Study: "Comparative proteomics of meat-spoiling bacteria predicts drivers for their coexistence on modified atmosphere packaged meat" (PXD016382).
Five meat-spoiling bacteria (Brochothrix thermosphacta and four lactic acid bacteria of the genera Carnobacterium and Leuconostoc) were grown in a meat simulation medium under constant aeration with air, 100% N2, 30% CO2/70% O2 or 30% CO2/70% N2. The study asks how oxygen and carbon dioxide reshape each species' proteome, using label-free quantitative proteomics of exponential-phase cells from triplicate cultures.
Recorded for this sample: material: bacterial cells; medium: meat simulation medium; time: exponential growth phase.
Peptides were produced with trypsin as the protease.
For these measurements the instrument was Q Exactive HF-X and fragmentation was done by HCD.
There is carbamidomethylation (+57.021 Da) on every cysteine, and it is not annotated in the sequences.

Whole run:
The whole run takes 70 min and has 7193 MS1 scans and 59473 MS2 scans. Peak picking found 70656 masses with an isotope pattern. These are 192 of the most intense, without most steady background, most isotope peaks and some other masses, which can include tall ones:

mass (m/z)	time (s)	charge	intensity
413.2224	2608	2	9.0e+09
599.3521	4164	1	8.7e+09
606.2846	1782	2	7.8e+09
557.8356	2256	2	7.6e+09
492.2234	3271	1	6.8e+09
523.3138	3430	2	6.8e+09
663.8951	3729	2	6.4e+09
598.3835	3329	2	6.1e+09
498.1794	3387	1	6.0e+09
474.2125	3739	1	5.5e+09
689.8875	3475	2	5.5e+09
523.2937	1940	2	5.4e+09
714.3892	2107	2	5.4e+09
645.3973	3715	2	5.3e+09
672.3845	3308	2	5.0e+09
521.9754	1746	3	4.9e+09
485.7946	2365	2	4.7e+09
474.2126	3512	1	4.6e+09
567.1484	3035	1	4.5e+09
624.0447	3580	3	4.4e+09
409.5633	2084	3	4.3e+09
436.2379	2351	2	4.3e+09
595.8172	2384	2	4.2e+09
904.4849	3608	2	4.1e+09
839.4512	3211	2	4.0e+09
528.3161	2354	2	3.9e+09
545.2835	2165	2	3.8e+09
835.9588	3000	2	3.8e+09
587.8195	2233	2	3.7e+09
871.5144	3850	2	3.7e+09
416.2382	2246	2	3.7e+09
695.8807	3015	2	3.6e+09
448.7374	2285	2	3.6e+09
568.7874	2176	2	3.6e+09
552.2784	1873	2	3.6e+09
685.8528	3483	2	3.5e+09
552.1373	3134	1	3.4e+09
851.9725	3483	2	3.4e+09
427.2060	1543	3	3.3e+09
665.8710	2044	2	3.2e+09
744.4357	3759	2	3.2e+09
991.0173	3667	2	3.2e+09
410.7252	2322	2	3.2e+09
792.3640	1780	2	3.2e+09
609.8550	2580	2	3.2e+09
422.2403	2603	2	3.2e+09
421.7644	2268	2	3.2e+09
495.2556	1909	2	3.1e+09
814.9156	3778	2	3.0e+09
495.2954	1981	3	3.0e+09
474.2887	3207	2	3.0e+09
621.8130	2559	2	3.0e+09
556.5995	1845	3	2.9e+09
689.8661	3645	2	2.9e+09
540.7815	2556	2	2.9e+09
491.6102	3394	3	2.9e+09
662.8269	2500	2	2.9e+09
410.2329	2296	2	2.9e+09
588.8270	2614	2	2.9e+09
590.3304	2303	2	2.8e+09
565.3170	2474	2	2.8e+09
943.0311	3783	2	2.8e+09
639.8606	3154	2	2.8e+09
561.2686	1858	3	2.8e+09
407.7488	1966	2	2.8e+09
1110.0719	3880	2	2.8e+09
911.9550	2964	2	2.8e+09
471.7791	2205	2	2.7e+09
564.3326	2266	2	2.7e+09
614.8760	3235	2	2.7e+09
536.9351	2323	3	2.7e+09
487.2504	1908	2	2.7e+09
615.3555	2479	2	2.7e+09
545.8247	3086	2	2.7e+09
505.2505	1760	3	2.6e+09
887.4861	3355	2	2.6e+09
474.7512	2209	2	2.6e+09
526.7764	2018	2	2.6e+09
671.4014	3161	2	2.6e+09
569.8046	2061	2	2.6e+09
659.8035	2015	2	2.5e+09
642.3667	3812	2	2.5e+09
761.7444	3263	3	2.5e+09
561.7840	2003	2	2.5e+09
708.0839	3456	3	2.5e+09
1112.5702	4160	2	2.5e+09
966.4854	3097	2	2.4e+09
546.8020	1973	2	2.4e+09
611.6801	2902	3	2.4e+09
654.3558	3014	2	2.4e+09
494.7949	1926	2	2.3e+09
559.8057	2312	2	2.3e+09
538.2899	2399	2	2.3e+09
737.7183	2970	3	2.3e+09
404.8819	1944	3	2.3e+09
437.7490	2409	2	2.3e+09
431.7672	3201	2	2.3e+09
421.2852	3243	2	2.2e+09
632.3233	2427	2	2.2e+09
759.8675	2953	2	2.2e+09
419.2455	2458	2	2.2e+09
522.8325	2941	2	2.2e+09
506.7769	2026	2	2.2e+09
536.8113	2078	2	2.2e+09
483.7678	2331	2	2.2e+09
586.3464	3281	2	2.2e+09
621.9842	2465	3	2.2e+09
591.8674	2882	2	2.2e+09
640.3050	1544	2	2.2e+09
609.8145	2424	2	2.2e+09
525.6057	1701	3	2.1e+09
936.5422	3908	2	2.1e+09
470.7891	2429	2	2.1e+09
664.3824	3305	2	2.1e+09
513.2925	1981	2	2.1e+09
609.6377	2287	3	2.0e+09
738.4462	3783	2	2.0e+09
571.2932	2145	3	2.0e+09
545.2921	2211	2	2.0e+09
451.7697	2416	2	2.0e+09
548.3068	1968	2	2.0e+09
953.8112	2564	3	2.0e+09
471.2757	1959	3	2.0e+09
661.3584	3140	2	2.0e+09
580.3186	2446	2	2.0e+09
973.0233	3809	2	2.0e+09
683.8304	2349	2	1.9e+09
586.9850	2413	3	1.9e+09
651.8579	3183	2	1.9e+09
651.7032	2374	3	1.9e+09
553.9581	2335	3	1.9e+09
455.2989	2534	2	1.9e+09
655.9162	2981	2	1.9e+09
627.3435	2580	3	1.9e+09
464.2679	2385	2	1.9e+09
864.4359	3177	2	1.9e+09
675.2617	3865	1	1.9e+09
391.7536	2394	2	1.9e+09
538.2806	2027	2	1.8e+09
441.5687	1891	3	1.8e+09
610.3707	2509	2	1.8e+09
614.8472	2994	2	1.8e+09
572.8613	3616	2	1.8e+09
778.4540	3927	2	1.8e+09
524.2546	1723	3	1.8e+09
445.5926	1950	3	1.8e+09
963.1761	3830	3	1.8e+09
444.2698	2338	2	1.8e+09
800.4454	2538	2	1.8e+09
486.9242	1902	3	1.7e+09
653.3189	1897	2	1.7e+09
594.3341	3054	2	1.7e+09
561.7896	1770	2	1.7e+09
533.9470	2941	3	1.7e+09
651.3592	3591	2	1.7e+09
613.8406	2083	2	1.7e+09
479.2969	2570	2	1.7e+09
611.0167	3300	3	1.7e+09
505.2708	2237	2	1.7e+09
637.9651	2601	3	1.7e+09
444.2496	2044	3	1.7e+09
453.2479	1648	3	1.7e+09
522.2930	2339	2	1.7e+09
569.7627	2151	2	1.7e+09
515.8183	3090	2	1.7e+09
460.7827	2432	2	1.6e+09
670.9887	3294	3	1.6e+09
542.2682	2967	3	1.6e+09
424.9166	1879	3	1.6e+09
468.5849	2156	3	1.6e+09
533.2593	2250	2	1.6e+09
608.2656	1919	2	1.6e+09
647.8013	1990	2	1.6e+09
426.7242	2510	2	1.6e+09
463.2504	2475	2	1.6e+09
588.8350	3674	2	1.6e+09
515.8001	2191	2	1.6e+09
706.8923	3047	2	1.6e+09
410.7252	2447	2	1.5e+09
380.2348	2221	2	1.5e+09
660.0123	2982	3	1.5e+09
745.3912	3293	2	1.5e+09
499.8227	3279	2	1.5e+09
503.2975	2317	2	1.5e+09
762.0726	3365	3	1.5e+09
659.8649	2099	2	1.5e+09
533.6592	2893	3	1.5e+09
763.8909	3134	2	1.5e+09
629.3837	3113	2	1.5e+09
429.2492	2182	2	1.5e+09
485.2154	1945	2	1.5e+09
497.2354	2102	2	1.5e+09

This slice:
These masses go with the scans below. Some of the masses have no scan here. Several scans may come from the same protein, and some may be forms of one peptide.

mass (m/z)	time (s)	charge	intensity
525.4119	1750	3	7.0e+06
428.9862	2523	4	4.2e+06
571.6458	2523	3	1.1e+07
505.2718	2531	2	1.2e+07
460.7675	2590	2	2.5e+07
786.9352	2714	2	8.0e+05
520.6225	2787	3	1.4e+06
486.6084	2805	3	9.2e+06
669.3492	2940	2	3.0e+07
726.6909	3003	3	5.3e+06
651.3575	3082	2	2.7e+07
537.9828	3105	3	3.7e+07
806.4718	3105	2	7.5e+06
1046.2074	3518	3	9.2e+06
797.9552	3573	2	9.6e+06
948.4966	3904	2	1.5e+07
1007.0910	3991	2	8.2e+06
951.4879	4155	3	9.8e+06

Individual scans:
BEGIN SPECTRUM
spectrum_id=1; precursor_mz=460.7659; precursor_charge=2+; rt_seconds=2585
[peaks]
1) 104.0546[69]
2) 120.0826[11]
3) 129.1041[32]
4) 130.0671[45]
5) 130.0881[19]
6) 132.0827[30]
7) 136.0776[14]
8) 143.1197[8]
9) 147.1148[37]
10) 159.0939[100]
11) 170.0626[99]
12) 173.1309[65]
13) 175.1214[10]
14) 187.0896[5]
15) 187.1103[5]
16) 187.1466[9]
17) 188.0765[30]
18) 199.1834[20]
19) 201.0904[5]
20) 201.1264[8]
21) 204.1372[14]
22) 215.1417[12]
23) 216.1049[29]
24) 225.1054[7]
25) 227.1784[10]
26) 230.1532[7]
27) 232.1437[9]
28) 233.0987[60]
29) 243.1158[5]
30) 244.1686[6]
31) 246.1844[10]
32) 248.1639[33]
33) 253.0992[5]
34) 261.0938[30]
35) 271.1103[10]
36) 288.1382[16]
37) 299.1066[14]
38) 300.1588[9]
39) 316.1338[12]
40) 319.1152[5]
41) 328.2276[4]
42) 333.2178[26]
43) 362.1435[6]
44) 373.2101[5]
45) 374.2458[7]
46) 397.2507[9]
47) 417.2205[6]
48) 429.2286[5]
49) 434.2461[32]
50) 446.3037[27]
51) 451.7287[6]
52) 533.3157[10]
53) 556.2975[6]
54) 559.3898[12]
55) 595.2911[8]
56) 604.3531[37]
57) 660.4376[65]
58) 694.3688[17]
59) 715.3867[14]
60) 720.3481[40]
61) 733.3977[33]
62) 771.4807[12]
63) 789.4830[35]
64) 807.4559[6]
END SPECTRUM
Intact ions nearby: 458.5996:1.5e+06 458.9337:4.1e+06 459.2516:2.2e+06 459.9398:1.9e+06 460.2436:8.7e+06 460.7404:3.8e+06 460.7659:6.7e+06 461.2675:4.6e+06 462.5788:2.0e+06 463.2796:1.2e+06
Ions assigned: 104.0546 M immonium; 660.4376 y6; 233.0987 a2; 147.1148 y1; 789.4830 y7; 129.1041 y1-H2O; 261.0938 b2; 446.3037 y4; 333.2178 y3; 130.0881 y1-NH3; 215.1417 y4-NH3²⁺; 559.3898 y5; 246.1844 y2; 362.1435 b3; 328.2276 internal TIL
Potential peptides:
  METILSVK	99%
Likely co-fragmented peptide: WEAVWTK [z=2] - 248.1639 y2; 316.1338 b2; 434.2461 y3; 533.3157 y4; 604.3531 y5; 733.3977 y6

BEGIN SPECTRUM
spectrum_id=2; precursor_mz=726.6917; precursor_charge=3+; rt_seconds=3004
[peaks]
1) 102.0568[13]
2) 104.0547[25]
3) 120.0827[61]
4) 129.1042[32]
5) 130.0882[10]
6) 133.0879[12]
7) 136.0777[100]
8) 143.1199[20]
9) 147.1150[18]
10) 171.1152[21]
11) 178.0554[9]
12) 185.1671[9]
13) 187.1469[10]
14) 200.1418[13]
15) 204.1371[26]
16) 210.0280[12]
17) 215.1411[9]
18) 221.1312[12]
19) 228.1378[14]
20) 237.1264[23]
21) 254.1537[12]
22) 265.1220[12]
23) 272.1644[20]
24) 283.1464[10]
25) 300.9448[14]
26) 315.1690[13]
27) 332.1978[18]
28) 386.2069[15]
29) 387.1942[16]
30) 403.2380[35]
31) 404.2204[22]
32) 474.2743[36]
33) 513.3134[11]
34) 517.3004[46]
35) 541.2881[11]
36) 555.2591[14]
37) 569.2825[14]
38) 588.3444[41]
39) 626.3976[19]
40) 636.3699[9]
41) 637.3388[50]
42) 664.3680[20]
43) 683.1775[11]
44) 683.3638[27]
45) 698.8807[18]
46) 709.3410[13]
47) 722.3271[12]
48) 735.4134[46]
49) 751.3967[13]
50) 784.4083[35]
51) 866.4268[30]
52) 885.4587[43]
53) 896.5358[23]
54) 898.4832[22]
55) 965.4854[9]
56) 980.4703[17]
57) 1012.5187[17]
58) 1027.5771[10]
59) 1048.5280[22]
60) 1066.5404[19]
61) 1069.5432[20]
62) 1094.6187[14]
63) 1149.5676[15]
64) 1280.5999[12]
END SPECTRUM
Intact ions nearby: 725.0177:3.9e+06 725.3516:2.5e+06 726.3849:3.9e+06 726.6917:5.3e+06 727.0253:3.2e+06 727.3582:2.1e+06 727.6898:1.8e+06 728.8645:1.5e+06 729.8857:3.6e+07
Ions assigned: 136.0777 Y immonium; 120.0827 F immonium; 735.4134 y6; 517.3004 y4; 588.3444 y5; 129.1042 y1-H2O; 866.4268 b7; 404.2204 y3; 898.4832 y7; 664.3680 b5; 1069.5432 y9; 147.1150 y1; 1012.5187 y8; 980.4703 b8; 387.1942 y3-NH3; 386.2069 y3-H2O; 555.2591 b9²⁺; 102.0568 E immonium; 751.3967 b6; 1280.5999 b11; 722.3271 b12²⁺; 130.0882 y1-NH3; 636.3699 a5
Potential peptides:
  RVFNFSDNEGNYFAIQEK	99%

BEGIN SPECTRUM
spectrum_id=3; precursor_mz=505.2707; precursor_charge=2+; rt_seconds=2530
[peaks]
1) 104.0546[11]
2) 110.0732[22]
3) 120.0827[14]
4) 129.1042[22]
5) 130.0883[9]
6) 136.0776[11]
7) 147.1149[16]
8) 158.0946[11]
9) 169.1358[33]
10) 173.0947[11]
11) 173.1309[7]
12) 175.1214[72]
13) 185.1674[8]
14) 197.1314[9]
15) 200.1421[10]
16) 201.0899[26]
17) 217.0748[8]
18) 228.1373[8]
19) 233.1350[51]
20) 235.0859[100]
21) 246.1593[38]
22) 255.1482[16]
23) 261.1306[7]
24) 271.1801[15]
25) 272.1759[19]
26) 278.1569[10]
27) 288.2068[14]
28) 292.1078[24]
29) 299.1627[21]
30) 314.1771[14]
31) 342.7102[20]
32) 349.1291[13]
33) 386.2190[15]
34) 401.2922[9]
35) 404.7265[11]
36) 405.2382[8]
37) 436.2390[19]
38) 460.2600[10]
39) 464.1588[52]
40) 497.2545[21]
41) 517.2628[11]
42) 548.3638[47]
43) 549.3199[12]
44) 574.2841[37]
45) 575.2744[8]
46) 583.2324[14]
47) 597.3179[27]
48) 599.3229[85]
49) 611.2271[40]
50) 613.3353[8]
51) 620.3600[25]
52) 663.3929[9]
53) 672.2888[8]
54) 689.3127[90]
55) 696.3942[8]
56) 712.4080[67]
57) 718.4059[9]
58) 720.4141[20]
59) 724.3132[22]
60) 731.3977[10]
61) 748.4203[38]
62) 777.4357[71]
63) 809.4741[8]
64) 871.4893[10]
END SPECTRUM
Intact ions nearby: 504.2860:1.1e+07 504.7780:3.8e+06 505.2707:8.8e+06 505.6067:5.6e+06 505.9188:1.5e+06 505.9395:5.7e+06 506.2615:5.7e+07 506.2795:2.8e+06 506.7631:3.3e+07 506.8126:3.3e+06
Ions assigned: 777.4357 y7; 574.2841 b5; 436.2390 y4; 147.1149 y1; 549.3199 y5; 104.0546 M immonium; 130.0883 y1-NH3
Potential peptides:
  MTIDLTSTK	90%

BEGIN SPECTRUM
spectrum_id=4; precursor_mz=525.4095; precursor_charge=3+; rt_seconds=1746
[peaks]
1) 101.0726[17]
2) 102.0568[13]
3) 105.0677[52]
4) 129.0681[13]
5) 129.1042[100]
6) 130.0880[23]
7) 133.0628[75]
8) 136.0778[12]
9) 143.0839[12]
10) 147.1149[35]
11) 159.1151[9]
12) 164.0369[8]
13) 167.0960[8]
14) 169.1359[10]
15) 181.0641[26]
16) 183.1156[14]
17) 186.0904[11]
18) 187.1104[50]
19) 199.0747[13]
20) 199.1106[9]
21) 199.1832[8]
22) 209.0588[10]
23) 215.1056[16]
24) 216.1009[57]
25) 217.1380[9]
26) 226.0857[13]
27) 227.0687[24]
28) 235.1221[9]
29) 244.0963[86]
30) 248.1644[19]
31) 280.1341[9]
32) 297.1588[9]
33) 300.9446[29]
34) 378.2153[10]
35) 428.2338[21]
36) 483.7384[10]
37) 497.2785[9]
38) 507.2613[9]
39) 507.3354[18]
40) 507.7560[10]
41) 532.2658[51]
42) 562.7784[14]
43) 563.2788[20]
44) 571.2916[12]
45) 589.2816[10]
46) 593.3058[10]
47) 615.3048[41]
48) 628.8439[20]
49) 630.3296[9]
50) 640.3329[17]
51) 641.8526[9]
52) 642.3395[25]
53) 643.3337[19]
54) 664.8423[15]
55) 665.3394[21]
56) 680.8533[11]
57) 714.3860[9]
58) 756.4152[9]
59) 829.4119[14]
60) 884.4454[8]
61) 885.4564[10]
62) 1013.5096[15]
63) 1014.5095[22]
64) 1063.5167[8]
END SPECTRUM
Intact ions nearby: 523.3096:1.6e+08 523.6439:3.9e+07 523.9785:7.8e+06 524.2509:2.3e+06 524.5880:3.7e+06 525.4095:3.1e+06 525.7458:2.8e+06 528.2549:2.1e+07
Ions assigned: nothing assigned
Potential peptides: no confident match

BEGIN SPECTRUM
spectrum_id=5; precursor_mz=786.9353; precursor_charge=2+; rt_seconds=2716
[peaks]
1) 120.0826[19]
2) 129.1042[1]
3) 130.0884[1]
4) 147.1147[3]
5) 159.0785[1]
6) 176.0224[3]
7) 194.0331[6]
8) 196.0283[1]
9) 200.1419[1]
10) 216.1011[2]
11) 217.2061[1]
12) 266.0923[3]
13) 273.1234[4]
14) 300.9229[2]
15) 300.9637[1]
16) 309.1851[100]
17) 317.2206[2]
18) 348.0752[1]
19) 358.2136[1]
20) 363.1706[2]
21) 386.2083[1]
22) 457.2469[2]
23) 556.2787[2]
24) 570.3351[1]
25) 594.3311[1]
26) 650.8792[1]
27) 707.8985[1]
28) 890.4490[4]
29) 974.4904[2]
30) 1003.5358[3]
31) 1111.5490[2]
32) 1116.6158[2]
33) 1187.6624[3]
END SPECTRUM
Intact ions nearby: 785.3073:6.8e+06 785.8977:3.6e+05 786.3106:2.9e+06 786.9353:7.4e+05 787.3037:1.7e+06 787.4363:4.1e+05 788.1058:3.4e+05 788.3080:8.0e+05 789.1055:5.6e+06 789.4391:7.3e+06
Ions assigned: 273.1234 b3; 147.1147 y1; 1187.6624 y11; 457.2469 b5; 1116.6158 y10; 129.1042 y1-H2O; 386.2083 b4; 358.2136 a4; 130.0884 y1-NH3; 594.3311 y11²⁺; 650.8792 y12²⁺
Potential peptides:
  NASIAVQVLPM[Oxidation]TANK	75%

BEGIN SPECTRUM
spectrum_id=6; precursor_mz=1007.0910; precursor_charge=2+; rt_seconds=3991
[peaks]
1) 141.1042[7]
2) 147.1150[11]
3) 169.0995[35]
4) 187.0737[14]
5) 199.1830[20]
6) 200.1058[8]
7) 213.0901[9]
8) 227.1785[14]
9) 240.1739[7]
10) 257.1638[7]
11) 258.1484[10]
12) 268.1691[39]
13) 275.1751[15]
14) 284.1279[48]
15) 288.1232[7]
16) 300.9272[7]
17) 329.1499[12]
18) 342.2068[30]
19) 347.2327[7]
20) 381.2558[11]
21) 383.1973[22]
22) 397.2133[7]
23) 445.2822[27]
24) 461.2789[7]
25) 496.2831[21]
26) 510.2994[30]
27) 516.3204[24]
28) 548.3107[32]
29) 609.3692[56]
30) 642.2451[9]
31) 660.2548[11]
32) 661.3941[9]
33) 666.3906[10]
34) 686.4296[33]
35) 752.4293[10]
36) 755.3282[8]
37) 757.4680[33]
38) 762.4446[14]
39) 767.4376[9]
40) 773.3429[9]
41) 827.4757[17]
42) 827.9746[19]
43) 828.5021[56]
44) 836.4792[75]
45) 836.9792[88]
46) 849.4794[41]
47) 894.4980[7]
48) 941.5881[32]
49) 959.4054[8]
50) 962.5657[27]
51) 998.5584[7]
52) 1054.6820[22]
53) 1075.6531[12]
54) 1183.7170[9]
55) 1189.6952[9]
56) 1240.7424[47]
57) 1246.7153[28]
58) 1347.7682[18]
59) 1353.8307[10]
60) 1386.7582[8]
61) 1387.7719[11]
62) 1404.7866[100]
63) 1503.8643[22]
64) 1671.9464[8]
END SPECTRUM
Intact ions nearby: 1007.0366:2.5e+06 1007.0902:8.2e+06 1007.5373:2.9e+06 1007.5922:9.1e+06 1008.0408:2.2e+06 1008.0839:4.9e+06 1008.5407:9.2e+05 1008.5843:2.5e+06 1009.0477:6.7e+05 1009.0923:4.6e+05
Ions assigned: 1404.7866 y14; 836.9792 y17²⁺ M+1; 836.4792 y17²⁺; 609.3692 b6; 284.1279 internal DPA; 849.4794 y8; 268.1691 internal PAV; 169.0995 internal PA; 548.3107 y5; 510.2994 b5; 342.2068 b3; 1246.7153 y12; 962.5657 y9; 383.1973 internal DPAV; 1503.8643 y15; 199.1830 a2; 827.9746 y17-H2O²⁺ M+1; 1347.7682 y13; 827.4757 y17-H2O²⁺; 227.1785 b2; 762.4446 y7; 1075.6531 y10; 147.1150 y1; 1387.7719 y14-NH3; 258.1484 internal VGT; 752.4293 y15²⁺; 666.3906 b7; 213.0901 internal DP; 661.3941 y6; 1189.6952 y11; 767.4376 b8; 1671.9464 y17; 347.2327 y3; 141.1042 internal PA-CO; 461.2789 y4; 397.2133 internal LDPA; 998.5584 precursor-NH3²⁺
Potential peptides:
  LLDPAVGTGNLLSTISNSLK	90%

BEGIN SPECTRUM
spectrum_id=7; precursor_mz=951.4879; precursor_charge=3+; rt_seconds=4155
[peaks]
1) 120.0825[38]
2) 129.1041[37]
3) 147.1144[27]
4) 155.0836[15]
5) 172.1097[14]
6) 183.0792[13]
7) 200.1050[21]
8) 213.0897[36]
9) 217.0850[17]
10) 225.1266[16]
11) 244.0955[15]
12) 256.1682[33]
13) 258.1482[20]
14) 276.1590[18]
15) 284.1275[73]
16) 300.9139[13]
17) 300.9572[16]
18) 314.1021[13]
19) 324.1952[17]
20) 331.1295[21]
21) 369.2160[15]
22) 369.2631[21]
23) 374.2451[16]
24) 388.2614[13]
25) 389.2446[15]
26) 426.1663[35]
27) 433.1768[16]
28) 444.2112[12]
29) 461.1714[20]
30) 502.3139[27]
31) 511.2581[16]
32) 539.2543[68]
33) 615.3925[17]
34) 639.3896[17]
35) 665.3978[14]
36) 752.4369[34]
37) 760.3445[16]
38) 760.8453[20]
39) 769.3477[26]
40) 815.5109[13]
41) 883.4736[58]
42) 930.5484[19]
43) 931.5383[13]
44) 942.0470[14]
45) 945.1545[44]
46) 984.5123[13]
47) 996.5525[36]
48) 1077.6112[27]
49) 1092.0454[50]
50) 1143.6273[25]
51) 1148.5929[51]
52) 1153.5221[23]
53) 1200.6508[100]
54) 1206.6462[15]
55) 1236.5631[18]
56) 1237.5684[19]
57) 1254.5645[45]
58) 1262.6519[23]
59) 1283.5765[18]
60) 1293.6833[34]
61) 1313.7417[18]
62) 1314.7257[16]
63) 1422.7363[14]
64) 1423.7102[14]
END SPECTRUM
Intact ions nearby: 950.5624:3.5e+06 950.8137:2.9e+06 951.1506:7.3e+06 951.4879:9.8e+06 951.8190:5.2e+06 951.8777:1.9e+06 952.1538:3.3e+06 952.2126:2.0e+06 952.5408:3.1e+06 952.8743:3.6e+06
Ions assigned: 1200.6508 y10; 284.1275 internal PDA; 883.4736 y7; 1254.5645 b11; 120.0825 F immonium; 129.1041 y1-H2O; 996.5525 y8; 752.4369 y6; 147.1144 y1; 769.3477 b14²⁺; 1143.6273 y9; 1153.5221 b10; 331.1295 b3; 258.1482 y2-H2O; 760.8453 b14-NH3²⁺; 1237.5684 b11-H2O M+1; 1313.7417 y11; 1236.5631 b11-H2O; 276.1590 y2; 217.0850 b2; 324.1952 y5-H2O²⁺; 760.3445 b14-H2O²⁺; 389.2446 y3; 665.3978 y5; 314.1021 b3-NH3; 444.2112 b4
Potential peptides:
  TDNLQANHQMTPDAIGFIMSYLIEK via the M+2 peak	90%

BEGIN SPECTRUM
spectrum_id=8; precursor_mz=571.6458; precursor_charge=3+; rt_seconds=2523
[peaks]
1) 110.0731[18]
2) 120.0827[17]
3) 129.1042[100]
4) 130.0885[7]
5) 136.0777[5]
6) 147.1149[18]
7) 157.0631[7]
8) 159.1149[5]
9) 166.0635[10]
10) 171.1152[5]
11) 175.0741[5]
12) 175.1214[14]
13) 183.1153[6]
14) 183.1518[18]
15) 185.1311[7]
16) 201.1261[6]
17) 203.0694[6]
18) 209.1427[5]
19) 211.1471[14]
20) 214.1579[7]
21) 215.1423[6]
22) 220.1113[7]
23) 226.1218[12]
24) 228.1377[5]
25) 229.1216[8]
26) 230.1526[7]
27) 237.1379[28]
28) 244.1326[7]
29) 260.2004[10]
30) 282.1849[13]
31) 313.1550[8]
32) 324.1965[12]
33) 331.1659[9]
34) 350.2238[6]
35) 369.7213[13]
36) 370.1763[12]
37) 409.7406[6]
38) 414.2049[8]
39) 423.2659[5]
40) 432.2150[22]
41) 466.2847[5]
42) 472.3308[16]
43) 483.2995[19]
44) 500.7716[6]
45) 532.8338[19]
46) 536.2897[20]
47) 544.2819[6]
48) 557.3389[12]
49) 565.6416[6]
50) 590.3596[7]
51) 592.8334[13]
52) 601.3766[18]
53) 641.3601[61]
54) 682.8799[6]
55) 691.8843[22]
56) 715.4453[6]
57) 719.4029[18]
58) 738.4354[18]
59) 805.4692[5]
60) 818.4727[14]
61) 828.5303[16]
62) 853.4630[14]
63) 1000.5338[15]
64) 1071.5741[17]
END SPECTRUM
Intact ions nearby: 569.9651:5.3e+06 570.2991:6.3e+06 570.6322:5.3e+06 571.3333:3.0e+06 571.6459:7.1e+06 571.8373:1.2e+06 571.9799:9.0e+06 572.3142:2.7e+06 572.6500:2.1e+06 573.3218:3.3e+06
Ions assigned: 641.3601 y11²⁺; 691.8843 y12²⁺; 432.2150 b4; 536.2897 y9²⁺; 110.0731 H immonium; 738.4354 y6; 183.1518 internal PL-CO; 601.3766 y5; 1071.5741 y9; 120.0827 F immonium; 472.3308 y4; 1000.5338 y8; 211.1471 internal PL; 853.4630 y7; 175.1214 y1; 369.7213 y6²⁺; 282.1849 internal PLA; 592.8334 y10²⁺; 331.1659 b3; 414.2049 b4-H2O; 313.1550 b3-H2O; 230.1526 internal KT; 244.1326 internal DK; 185.1311 internal LA; 544.2819 internal PLAFD; 682.8799 y12-H2O²⁺; 565.6416 precursor-H2O³⁺; 203.0694 b2; 500.7716 y8²⁺; 175.0741 a2
Potential peptides:
  SDKTPLAFDHEAIIR	99%

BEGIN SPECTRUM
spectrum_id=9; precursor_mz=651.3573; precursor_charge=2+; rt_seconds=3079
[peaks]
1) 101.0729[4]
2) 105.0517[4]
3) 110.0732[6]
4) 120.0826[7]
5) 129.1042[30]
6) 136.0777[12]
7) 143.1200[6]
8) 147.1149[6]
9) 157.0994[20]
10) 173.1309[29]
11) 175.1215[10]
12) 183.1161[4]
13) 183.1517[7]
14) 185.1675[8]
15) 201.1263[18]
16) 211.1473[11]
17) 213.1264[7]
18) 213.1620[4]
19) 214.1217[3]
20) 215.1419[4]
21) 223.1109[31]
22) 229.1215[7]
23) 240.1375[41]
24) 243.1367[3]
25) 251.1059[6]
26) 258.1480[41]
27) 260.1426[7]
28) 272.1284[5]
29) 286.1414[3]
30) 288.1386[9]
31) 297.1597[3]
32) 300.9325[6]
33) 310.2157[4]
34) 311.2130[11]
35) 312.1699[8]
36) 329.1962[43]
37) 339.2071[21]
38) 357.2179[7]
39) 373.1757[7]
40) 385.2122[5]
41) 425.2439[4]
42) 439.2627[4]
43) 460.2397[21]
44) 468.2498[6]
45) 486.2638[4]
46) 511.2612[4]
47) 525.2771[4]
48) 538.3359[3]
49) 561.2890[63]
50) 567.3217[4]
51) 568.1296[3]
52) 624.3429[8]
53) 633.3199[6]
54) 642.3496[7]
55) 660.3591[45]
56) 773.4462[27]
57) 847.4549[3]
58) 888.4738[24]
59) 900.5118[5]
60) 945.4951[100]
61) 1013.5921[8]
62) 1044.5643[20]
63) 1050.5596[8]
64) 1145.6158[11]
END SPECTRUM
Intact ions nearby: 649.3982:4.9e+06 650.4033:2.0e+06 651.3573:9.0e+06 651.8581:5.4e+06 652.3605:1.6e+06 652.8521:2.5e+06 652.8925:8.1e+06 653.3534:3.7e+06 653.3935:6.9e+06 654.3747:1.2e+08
Ions assigned: 945.4951 y9; 561.2890 y5; 660.3591 y6; 329.1962 y3; 240.1375 b3-H2O; 258.1480 b3; 129.1042 a2; 173.1309 internal VT-CO; 773.4462 y7; 888.4738 y8; 460.2397 y4; 339.2071 b4-H2O; 157.0994 b2; 1044.5643 y10; 201.1263 internal VT; 1145.6158 y11; 175.1215 y1; 185.1675 internal LV-CO; 312.1699 y3-NH3; 624.3429 b7-H2O; 373.1757 internal TVGD; 642.3496 b7; 229.1215 internal DL; 357.2179 b4; 385.2122 internal VGDL; 272.1284 internal VGD; 213.1620 internal LV; 511.2612 b6-H2O; 183.1161 internal VT-H2O; 286.1414 internal GDL
Potential peptides:
  GVTVGDLVTMPGR	99%

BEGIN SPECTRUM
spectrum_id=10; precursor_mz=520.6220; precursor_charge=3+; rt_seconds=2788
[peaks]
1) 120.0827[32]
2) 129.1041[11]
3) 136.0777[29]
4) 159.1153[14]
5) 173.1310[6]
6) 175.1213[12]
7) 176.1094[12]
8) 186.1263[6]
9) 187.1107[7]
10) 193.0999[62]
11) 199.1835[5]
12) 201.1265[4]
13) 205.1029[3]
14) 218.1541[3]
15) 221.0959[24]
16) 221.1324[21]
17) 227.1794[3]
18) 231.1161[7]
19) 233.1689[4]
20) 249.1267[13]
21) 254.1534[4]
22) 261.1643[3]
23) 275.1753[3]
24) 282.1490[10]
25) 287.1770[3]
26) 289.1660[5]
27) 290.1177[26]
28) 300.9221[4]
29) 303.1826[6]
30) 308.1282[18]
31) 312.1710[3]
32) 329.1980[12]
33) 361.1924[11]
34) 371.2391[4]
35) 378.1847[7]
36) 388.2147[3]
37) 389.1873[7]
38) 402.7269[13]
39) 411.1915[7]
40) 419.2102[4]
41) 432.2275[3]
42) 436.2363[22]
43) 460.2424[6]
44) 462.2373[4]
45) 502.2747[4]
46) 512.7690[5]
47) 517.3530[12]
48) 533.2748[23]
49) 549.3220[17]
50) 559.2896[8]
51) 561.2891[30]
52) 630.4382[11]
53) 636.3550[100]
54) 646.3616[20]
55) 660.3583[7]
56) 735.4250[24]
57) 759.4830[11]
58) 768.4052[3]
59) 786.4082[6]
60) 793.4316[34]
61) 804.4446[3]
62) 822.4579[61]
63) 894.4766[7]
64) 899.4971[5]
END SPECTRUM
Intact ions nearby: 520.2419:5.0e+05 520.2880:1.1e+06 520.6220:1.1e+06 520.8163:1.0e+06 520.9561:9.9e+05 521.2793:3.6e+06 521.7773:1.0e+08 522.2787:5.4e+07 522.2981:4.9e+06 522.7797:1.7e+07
Ions assigned: 561.2891 y5; 329.1980 y3; 175.1213 y1; 660.3583 y6; 786.4082 b8; 460.2424 y4; 899.4971 b9; 312.1710 y3-NH3; 287.1770 a3; 768.4052 b8-H2O
Potential peptides:
  EKGVTVGDLVTMPGR via the M+1 peak	90%

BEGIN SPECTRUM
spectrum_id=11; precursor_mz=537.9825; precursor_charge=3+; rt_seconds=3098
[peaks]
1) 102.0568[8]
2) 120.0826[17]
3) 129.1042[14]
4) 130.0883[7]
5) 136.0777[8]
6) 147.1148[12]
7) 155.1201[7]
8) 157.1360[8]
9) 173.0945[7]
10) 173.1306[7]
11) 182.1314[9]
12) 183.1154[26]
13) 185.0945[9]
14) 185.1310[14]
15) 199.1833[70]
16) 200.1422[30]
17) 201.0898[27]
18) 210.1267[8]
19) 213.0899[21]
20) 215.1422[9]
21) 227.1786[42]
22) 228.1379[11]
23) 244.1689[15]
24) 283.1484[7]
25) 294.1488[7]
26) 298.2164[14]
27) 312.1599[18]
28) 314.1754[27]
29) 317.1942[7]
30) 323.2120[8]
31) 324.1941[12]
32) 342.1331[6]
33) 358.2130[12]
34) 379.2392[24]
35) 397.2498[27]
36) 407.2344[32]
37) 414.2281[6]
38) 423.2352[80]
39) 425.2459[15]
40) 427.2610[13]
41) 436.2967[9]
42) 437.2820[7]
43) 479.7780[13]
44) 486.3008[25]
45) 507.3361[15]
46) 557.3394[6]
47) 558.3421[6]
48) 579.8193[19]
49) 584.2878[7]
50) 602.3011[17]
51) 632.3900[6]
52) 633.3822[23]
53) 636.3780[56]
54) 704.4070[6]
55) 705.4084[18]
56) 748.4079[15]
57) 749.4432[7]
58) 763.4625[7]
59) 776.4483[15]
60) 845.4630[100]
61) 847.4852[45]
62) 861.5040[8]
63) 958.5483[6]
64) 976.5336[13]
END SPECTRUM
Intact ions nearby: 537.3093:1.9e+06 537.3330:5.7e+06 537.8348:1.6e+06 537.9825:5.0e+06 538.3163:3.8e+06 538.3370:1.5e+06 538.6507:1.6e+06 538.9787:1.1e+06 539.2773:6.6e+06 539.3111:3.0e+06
Ions assigned: 845.4630 y7; 423.2352 y7²⁺; 636.3780 b6-H2O; 200.1422 a2; 201.0898 internal AE; 314.1754 internal LAE; 633.3822 y5; 213.0899 internal PD; 579.8193 y10²⁺; 602.3011 internal PDFKN; 120.0826 F immonium; 748.4079 y6; 507.3361 b5-H2O; 244.1689 y2; 129.1042 y1-H2O; 185.1310 internal LA; 479.7780 y8²⁺; 427.2610 internal LLAE; 324.1941 b3-NH3; 358.2130 y3; 147.1148 y1; 228.1379 b2; 185.0945 internal PD-CO; 436.2967 b4-H2O; 210.1267 b2-H2O; 323.2120 b3-H2O; 157.1360 internal LA-CO; 102.0568 E immonium; 130.0883 y1-NH3; 437.2820 b4-NH3; 173.0945 internal AE-CO; 317.1942 y5²⁺; 958.5483 y8; 414.2281 y7-H2O²⁺
Potential peptides:
  QVLLAEIPDFKNPK	99%
Likely co-fragmented peptide: LLAAFAPIEK [z=2] - 227.1786 b2; 298.2164 b3; 486.3008 y4; 557.3394 y5; 704.4070 y6

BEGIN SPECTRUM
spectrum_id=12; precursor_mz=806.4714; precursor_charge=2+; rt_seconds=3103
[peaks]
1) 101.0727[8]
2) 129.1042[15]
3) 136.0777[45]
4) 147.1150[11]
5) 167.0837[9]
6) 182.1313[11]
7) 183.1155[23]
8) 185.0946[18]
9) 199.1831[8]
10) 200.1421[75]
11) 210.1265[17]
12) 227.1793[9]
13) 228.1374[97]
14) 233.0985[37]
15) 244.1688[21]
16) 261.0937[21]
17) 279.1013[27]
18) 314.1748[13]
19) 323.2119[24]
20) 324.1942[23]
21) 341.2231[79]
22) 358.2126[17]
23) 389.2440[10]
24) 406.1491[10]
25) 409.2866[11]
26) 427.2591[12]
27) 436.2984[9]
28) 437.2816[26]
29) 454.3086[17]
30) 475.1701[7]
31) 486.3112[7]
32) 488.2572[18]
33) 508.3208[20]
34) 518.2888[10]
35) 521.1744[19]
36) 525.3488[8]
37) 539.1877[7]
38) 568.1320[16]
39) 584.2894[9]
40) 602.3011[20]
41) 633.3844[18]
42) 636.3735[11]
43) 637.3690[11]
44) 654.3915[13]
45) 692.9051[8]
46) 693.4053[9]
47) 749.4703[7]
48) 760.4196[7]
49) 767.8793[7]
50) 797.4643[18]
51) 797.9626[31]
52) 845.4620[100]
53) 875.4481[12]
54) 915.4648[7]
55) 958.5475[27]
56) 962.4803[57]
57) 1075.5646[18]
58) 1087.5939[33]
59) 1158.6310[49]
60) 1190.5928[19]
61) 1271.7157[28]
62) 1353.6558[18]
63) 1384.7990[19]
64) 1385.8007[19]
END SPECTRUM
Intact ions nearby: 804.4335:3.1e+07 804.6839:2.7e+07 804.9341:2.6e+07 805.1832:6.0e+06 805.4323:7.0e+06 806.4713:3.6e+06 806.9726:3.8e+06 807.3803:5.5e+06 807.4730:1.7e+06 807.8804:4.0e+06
The same neutral mass as scan 11, in a different charge state and at about the same time. Recurring here: scan 11's b2, y1, y2, y3, y5, y7 and y8.
Ions assigned: 845.4620 y7; 228.1374 b2; 341.2231 b3; 200.1421 a2; 1158.6310 y10; 1087.5939 y9; 797.9626 precursor-NH3²⁺; 1271.7157 y11; 958.5475 y8; 437.2816 b4-NH3; 323.2119 b3-H2O; 324.1942 b3-NH3; 244.1688 y2; 508.3208 b5-NH3; 602.3011 internal PDFKN; 1385.8007 y12 M+1; 1384.7990 y12; 797.4643 precursor-H2O²⁺; 633.3844 y5; 488.2572 internal PDFK; 210.1265 b2-H2O; 454.3086 b4; 358.2126 y3; 129.1042 y1-H2O; 654.3915 b6; 314.1748 internal LAE; 427.2591 internal LLAE; 637.3690 b6-NH3; 147.1150 y1; 436.2984 b4-H2O; 693.4053 y12²⁺ M+1; 227.1793 internal LL; 692.9051 y12²⁺; 199.1831 internal LL-CO; 525.3488 b5; 101.0727 a1; 749.4703 b7-H2O; 486.3112 y4
Potential peptides:
  QVLLAEIPDFKNPK	99%
Likely co-fragmented peptide: EMYDISDEIELEK [z=2] - 261.0937 b2; 389.2440 y3; 518.2888 y4; 539.1877 b4; 760.4196 y6; 875.4481 y7; 962.4803 y8; 1075.5646 y9; 1190.5928 y10; 1353.6558 y11

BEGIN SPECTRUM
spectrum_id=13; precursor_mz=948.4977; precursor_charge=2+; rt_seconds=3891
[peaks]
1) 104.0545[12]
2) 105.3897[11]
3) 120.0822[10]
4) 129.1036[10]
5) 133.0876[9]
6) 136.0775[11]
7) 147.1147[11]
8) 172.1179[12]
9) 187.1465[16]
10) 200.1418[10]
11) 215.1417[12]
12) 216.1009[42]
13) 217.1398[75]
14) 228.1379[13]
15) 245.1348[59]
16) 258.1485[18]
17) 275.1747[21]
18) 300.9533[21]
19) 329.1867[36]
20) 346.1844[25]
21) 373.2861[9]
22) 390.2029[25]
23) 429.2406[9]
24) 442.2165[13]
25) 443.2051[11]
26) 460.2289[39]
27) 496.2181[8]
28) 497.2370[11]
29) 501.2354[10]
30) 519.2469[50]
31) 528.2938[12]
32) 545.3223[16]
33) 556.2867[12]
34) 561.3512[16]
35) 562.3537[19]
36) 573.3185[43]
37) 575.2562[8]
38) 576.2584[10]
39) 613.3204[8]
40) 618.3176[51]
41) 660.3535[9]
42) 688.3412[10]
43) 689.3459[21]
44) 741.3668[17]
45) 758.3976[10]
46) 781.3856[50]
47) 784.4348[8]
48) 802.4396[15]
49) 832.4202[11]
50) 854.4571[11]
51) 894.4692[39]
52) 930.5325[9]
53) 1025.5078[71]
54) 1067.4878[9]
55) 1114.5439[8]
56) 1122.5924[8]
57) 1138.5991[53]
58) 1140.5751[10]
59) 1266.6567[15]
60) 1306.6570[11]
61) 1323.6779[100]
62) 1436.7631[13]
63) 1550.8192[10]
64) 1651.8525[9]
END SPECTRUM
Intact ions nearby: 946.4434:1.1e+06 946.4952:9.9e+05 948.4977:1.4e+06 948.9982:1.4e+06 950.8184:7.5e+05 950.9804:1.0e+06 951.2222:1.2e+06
Ions assigned: 1323.6779 y11; 217.1398 a2; 1025.5078 y8; 245.1348 b2; 1138.5991 y9; 618.3176 y5; 519.2469 y4; 781.3856 y6; 573.3185 b5; 216.1009 internal TN; 460.2289 b4; 894.4692 y7; 329.1867 internal ITN; 390.2029 y3; 346.1844 b3; 275.1747 y2; 258.1485 y2-NH3; 741.3668 b7-NH3; 545.3223 a5; 187.1465 internal IT-CO; 1266.6567 y10; 442.2165 b4-H2O; 228.1379 internal NL; 1436.7631 y12; 215.1417 internal IT; 556.2867 b5-NH3; 104.0545 M immonium; 147.1147 y1; 443.2051 b4-NH3; 136.0775 Y immonium; 1306.6570 y11-NH3; 854.4571 b8-NH3; 1550.8192 y13; 501.2354 y4-H2O; 129.1036 y1-H2O; 200.1418 internal NL-CO; 758.3976 b7; 1651.8525 y14
Potential peptides:
  MITNLGQIMLYVEDQK	90%
  MITNIGQIMLYVEDQK	10%
I/L variants: identical fragment masses.

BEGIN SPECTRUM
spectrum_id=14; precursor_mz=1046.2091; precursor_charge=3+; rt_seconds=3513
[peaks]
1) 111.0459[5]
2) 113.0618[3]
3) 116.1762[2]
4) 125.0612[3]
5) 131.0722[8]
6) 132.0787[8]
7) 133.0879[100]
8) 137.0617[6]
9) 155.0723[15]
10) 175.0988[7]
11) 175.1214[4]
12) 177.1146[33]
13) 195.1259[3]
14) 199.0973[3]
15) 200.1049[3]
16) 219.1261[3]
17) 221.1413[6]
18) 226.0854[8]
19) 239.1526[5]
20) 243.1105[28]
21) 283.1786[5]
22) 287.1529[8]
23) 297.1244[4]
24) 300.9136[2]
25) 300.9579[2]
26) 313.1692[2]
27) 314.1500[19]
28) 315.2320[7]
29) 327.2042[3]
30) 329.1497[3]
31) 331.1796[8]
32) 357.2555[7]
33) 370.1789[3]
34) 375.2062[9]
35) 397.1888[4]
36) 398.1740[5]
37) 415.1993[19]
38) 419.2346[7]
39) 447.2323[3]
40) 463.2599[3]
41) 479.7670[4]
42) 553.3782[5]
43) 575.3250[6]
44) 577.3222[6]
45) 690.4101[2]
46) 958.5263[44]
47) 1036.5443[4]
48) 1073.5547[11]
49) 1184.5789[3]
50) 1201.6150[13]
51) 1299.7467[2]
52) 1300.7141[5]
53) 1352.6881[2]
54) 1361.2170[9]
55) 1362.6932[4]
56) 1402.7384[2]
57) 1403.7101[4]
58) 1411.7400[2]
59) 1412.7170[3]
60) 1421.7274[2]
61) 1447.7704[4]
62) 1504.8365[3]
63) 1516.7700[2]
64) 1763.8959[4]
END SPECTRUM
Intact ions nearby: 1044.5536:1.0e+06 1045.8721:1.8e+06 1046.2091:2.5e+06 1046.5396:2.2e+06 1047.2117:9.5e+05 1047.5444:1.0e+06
Ions assigned: 958.5263 y9; 243.1105 b2; 415.1993 b4; 314.1500 b3; 1201.6150 y11; 1073.5547 y10; 1361.2170 y24²⁺; 226.0854 b2-NH3; 577.3222 y5; 575.3250 internal PTFTK; 398.1740 b4-NH3; 479.7670 y9²⁺; 397.1888 b4-H2O; 175.1214 y1; 297.1244 b3-NH3; 447.2323 internal TPTF; 1184.5789 y11-NH3; 1352.6881 y24-NH3²⁺; 690.4101 y6; 1402.7384 y25-H2O²⁺; 1411.7400 y25²⁺; 1516.7700 y14
Potential peptides:
  NQATPTFTKPFLCLDTVQDPGNLGTMIR via the M+1 peak	90%

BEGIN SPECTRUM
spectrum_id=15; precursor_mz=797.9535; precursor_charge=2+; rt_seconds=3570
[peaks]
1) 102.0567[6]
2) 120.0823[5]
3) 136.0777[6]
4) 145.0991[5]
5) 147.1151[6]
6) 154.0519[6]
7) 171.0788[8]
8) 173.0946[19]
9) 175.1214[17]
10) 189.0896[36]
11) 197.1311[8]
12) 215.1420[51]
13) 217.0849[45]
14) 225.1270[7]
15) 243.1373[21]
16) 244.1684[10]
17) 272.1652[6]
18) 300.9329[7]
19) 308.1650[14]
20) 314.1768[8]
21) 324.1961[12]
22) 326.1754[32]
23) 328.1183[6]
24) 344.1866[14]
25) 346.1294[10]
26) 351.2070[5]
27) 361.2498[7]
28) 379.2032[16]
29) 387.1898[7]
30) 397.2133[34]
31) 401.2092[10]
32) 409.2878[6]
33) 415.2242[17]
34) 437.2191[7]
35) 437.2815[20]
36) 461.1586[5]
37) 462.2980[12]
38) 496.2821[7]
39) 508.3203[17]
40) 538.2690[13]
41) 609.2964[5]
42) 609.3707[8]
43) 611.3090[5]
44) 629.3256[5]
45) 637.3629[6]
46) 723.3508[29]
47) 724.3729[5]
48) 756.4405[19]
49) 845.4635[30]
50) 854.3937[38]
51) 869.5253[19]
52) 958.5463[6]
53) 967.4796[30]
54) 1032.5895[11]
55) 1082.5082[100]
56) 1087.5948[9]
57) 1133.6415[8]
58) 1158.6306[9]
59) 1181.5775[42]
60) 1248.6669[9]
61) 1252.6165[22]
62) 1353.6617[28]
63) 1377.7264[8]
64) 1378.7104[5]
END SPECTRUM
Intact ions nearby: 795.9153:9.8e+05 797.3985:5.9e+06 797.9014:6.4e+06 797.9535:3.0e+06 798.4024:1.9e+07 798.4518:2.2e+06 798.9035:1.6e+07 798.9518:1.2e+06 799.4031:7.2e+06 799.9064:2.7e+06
Relative to scan 11, this peptide measures about 17.03 Da lighter. Recurring here: that scan's y1, y2, y7 and y8.
Ions assigned: 845.4635 y7; 437.2815 b4; 508.3203 b5; 324.1961 b3; 244.1684 y2; 1087.5948 y9; 1158.6306 y10; 609.3707 a6; 637.3629 b6; 409.2878 a4; 958.5463 y8; 102.0567 E immonium; 147.1151 y1; 120.0823 F immonium
Potential peptides:
  [Gln->pyro-Glu]-QVLLAEIPDFKNPK	90%
Likely co-fragmented peptide: EITAVDLMNATFDR [z=2] - 175.1214 y1; 243.1373 b2; 344.1866 b3; 415.2242 b4; 437.2191 y3; 538.2690 y4; 629.3256 b6; 723.3508 y6; 854.3937 y7; 967.4796 y8; 1082.5082 y9; 1181.5775 y10; 1252.6165 y11; 1353.6617 y12

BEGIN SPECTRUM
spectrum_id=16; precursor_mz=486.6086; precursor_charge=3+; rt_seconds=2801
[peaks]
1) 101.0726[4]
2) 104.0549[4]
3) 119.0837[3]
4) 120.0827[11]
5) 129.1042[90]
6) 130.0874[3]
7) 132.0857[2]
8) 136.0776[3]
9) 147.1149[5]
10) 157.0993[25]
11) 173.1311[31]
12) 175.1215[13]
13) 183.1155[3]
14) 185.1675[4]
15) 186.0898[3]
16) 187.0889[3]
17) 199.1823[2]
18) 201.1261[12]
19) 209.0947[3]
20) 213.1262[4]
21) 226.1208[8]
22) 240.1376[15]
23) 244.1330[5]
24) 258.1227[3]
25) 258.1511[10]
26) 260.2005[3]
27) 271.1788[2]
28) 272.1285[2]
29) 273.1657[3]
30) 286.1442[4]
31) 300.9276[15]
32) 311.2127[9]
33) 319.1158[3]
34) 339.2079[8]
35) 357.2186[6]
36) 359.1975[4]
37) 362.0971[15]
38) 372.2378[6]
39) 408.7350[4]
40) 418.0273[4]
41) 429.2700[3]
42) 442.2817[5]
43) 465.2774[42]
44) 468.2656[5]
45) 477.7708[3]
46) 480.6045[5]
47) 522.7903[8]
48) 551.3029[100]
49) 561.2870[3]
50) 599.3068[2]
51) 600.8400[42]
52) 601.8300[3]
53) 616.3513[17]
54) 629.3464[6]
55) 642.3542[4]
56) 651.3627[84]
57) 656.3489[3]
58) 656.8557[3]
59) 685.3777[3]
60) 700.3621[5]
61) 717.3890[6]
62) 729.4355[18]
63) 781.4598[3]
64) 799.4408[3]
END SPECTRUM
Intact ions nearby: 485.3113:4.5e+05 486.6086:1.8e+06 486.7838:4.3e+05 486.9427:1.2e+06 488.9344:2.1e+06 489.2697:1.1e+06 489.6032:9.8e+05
Relative to scan 9, this peptide measures about 156.10 Da heavier. Shared peaks include that scan's b2, b3, b4, b7 and y1. Moved by the same mass: scan 9's y5 to 717.3890 (y6 here).
Ions assigned: 551.3029 y10²⁺; 129.1042 a2; 651.3627 y12²⁺; 600.8400 y11²⁺; 465.2774 y8²⁺; 173.1311 internal VT-CO; 157.0993 b2; 240.1376 b3-H2O; 175.1215 y1; 201.1261 internal VT; 258.1511 b3; 522.7903 y9²⁺; 339.2079 b4-H2O; 357.2186 b4; 717.3890 y6; 700.3621 y6-NH3; 480.6045 precursor-H2O³⁺; 286.1442 internal GDL; 408.7350 y7²⁺; 104.0549 M immonium; 642.3542 b7; 359.1975 y6²⁺; 799.4408 y7-NH3; 183.1155 internal VT-H2O; 272.1285 internal VGD
Potential peptides:
  GVTVGDLVTMPGRR	99%

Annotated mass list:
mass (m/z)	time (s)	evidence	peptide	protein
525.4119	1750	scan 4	unknown	-
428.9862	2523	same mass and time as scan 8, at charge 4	SDKTPLAFDHEAIIR	NUDIX hydrolase (A0A7Z8G542)
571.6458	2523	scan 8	SDKTPLAFDHEAIIR	NUDIX hydrolase (A0A7Z8G542)
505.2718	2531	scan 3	MTIDLTSTK	NUDIX hydrolase (A0A7Z8G542)
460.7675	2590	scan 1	METILSVK	RNA methyltransferase (A0A4R9CGU8)
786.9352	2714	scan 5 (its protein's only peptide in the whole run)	NASIAVQVLPM[Oxidation]TANK (uncertain)	Thiamine-binding protein (A0AB35G0B9), if the peptide is right (rests on one peptide)
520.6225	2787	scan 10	EKGVTVGDLVTMPGR via the M+1 peak	VOC family protein (A0A5F0MG81)
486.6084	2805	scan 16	GVTVGDLVTMPGRR	VOC family protein (A0A5F0MG81)
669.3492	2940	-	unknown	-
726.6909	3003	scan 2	RVFNFSDNEGNYFAIQEK	VOC family protein (A0A5F0MG81)
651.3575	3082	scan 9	GVTVGDLVTMPGR	VOC family protein (A0A5F0MG81)
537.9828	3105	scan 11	QVLLAEIPDFKNPK	SAM-dependent methyltransferase (A0A7Z8CYM4)
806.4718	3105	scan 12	QVLLAEIPDFKNPK	SAM-dependent methyltransferase (A0A7Z8CYM4)
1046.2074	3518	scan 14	NQATPTFTKPFLCLDTVQDPGNLGTMIR via the M+1 peak	RNA methyltransferase (A0A4R9CGU8)
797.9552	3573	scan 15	[Gln->pyro-Glu]-QVLLAEIPDFKNPK	SAM-dependent methyltransferase (A0A7Z8CYM4)
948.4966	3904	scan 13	MITNLGQIMLYVEDQK	VOC family protein (A0A5F0MG81)
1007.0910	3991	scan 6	LLDPAVGTGNLLSTISNSLK	SAM-dependent methyltransferase (A0A7Z8CYM4)
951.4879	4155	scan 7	TDNLQANHQMTPDAIGFIMSYLIEK via the M+2 peak	SAM-dependent methyltransferase (A0A7Z8CYM4)

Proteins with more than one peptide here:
- Scans 1 and 14: 2 peptides of RNA methyltransferase (MX635_11890, A0A4R9CGU8). These scans cover residues 1-8 and 98-125 of its 251 residues.
- Scans 2, 9, 10, 13 and 16: 5 peptides of VOC family protein (CKN69_04800, A0A5F0MG81). These scans cover residues 1-16 and 93-125 of its 125 residues.
- Scans 3 and 8: 2 peptides of NUDIX hydrolase (CKN69_05905, A0A7Z8G542). These scans cover residues 167-190 of its 224 residues.
- Scans 6, 7, 11, 12 and 15: 3 peptides of SAM-dependent methyltransferase (CKN69_11525, A0A7Z8CYM4). These scans cover residues 91-115, 126-145 and 305-318 of its 335 residues.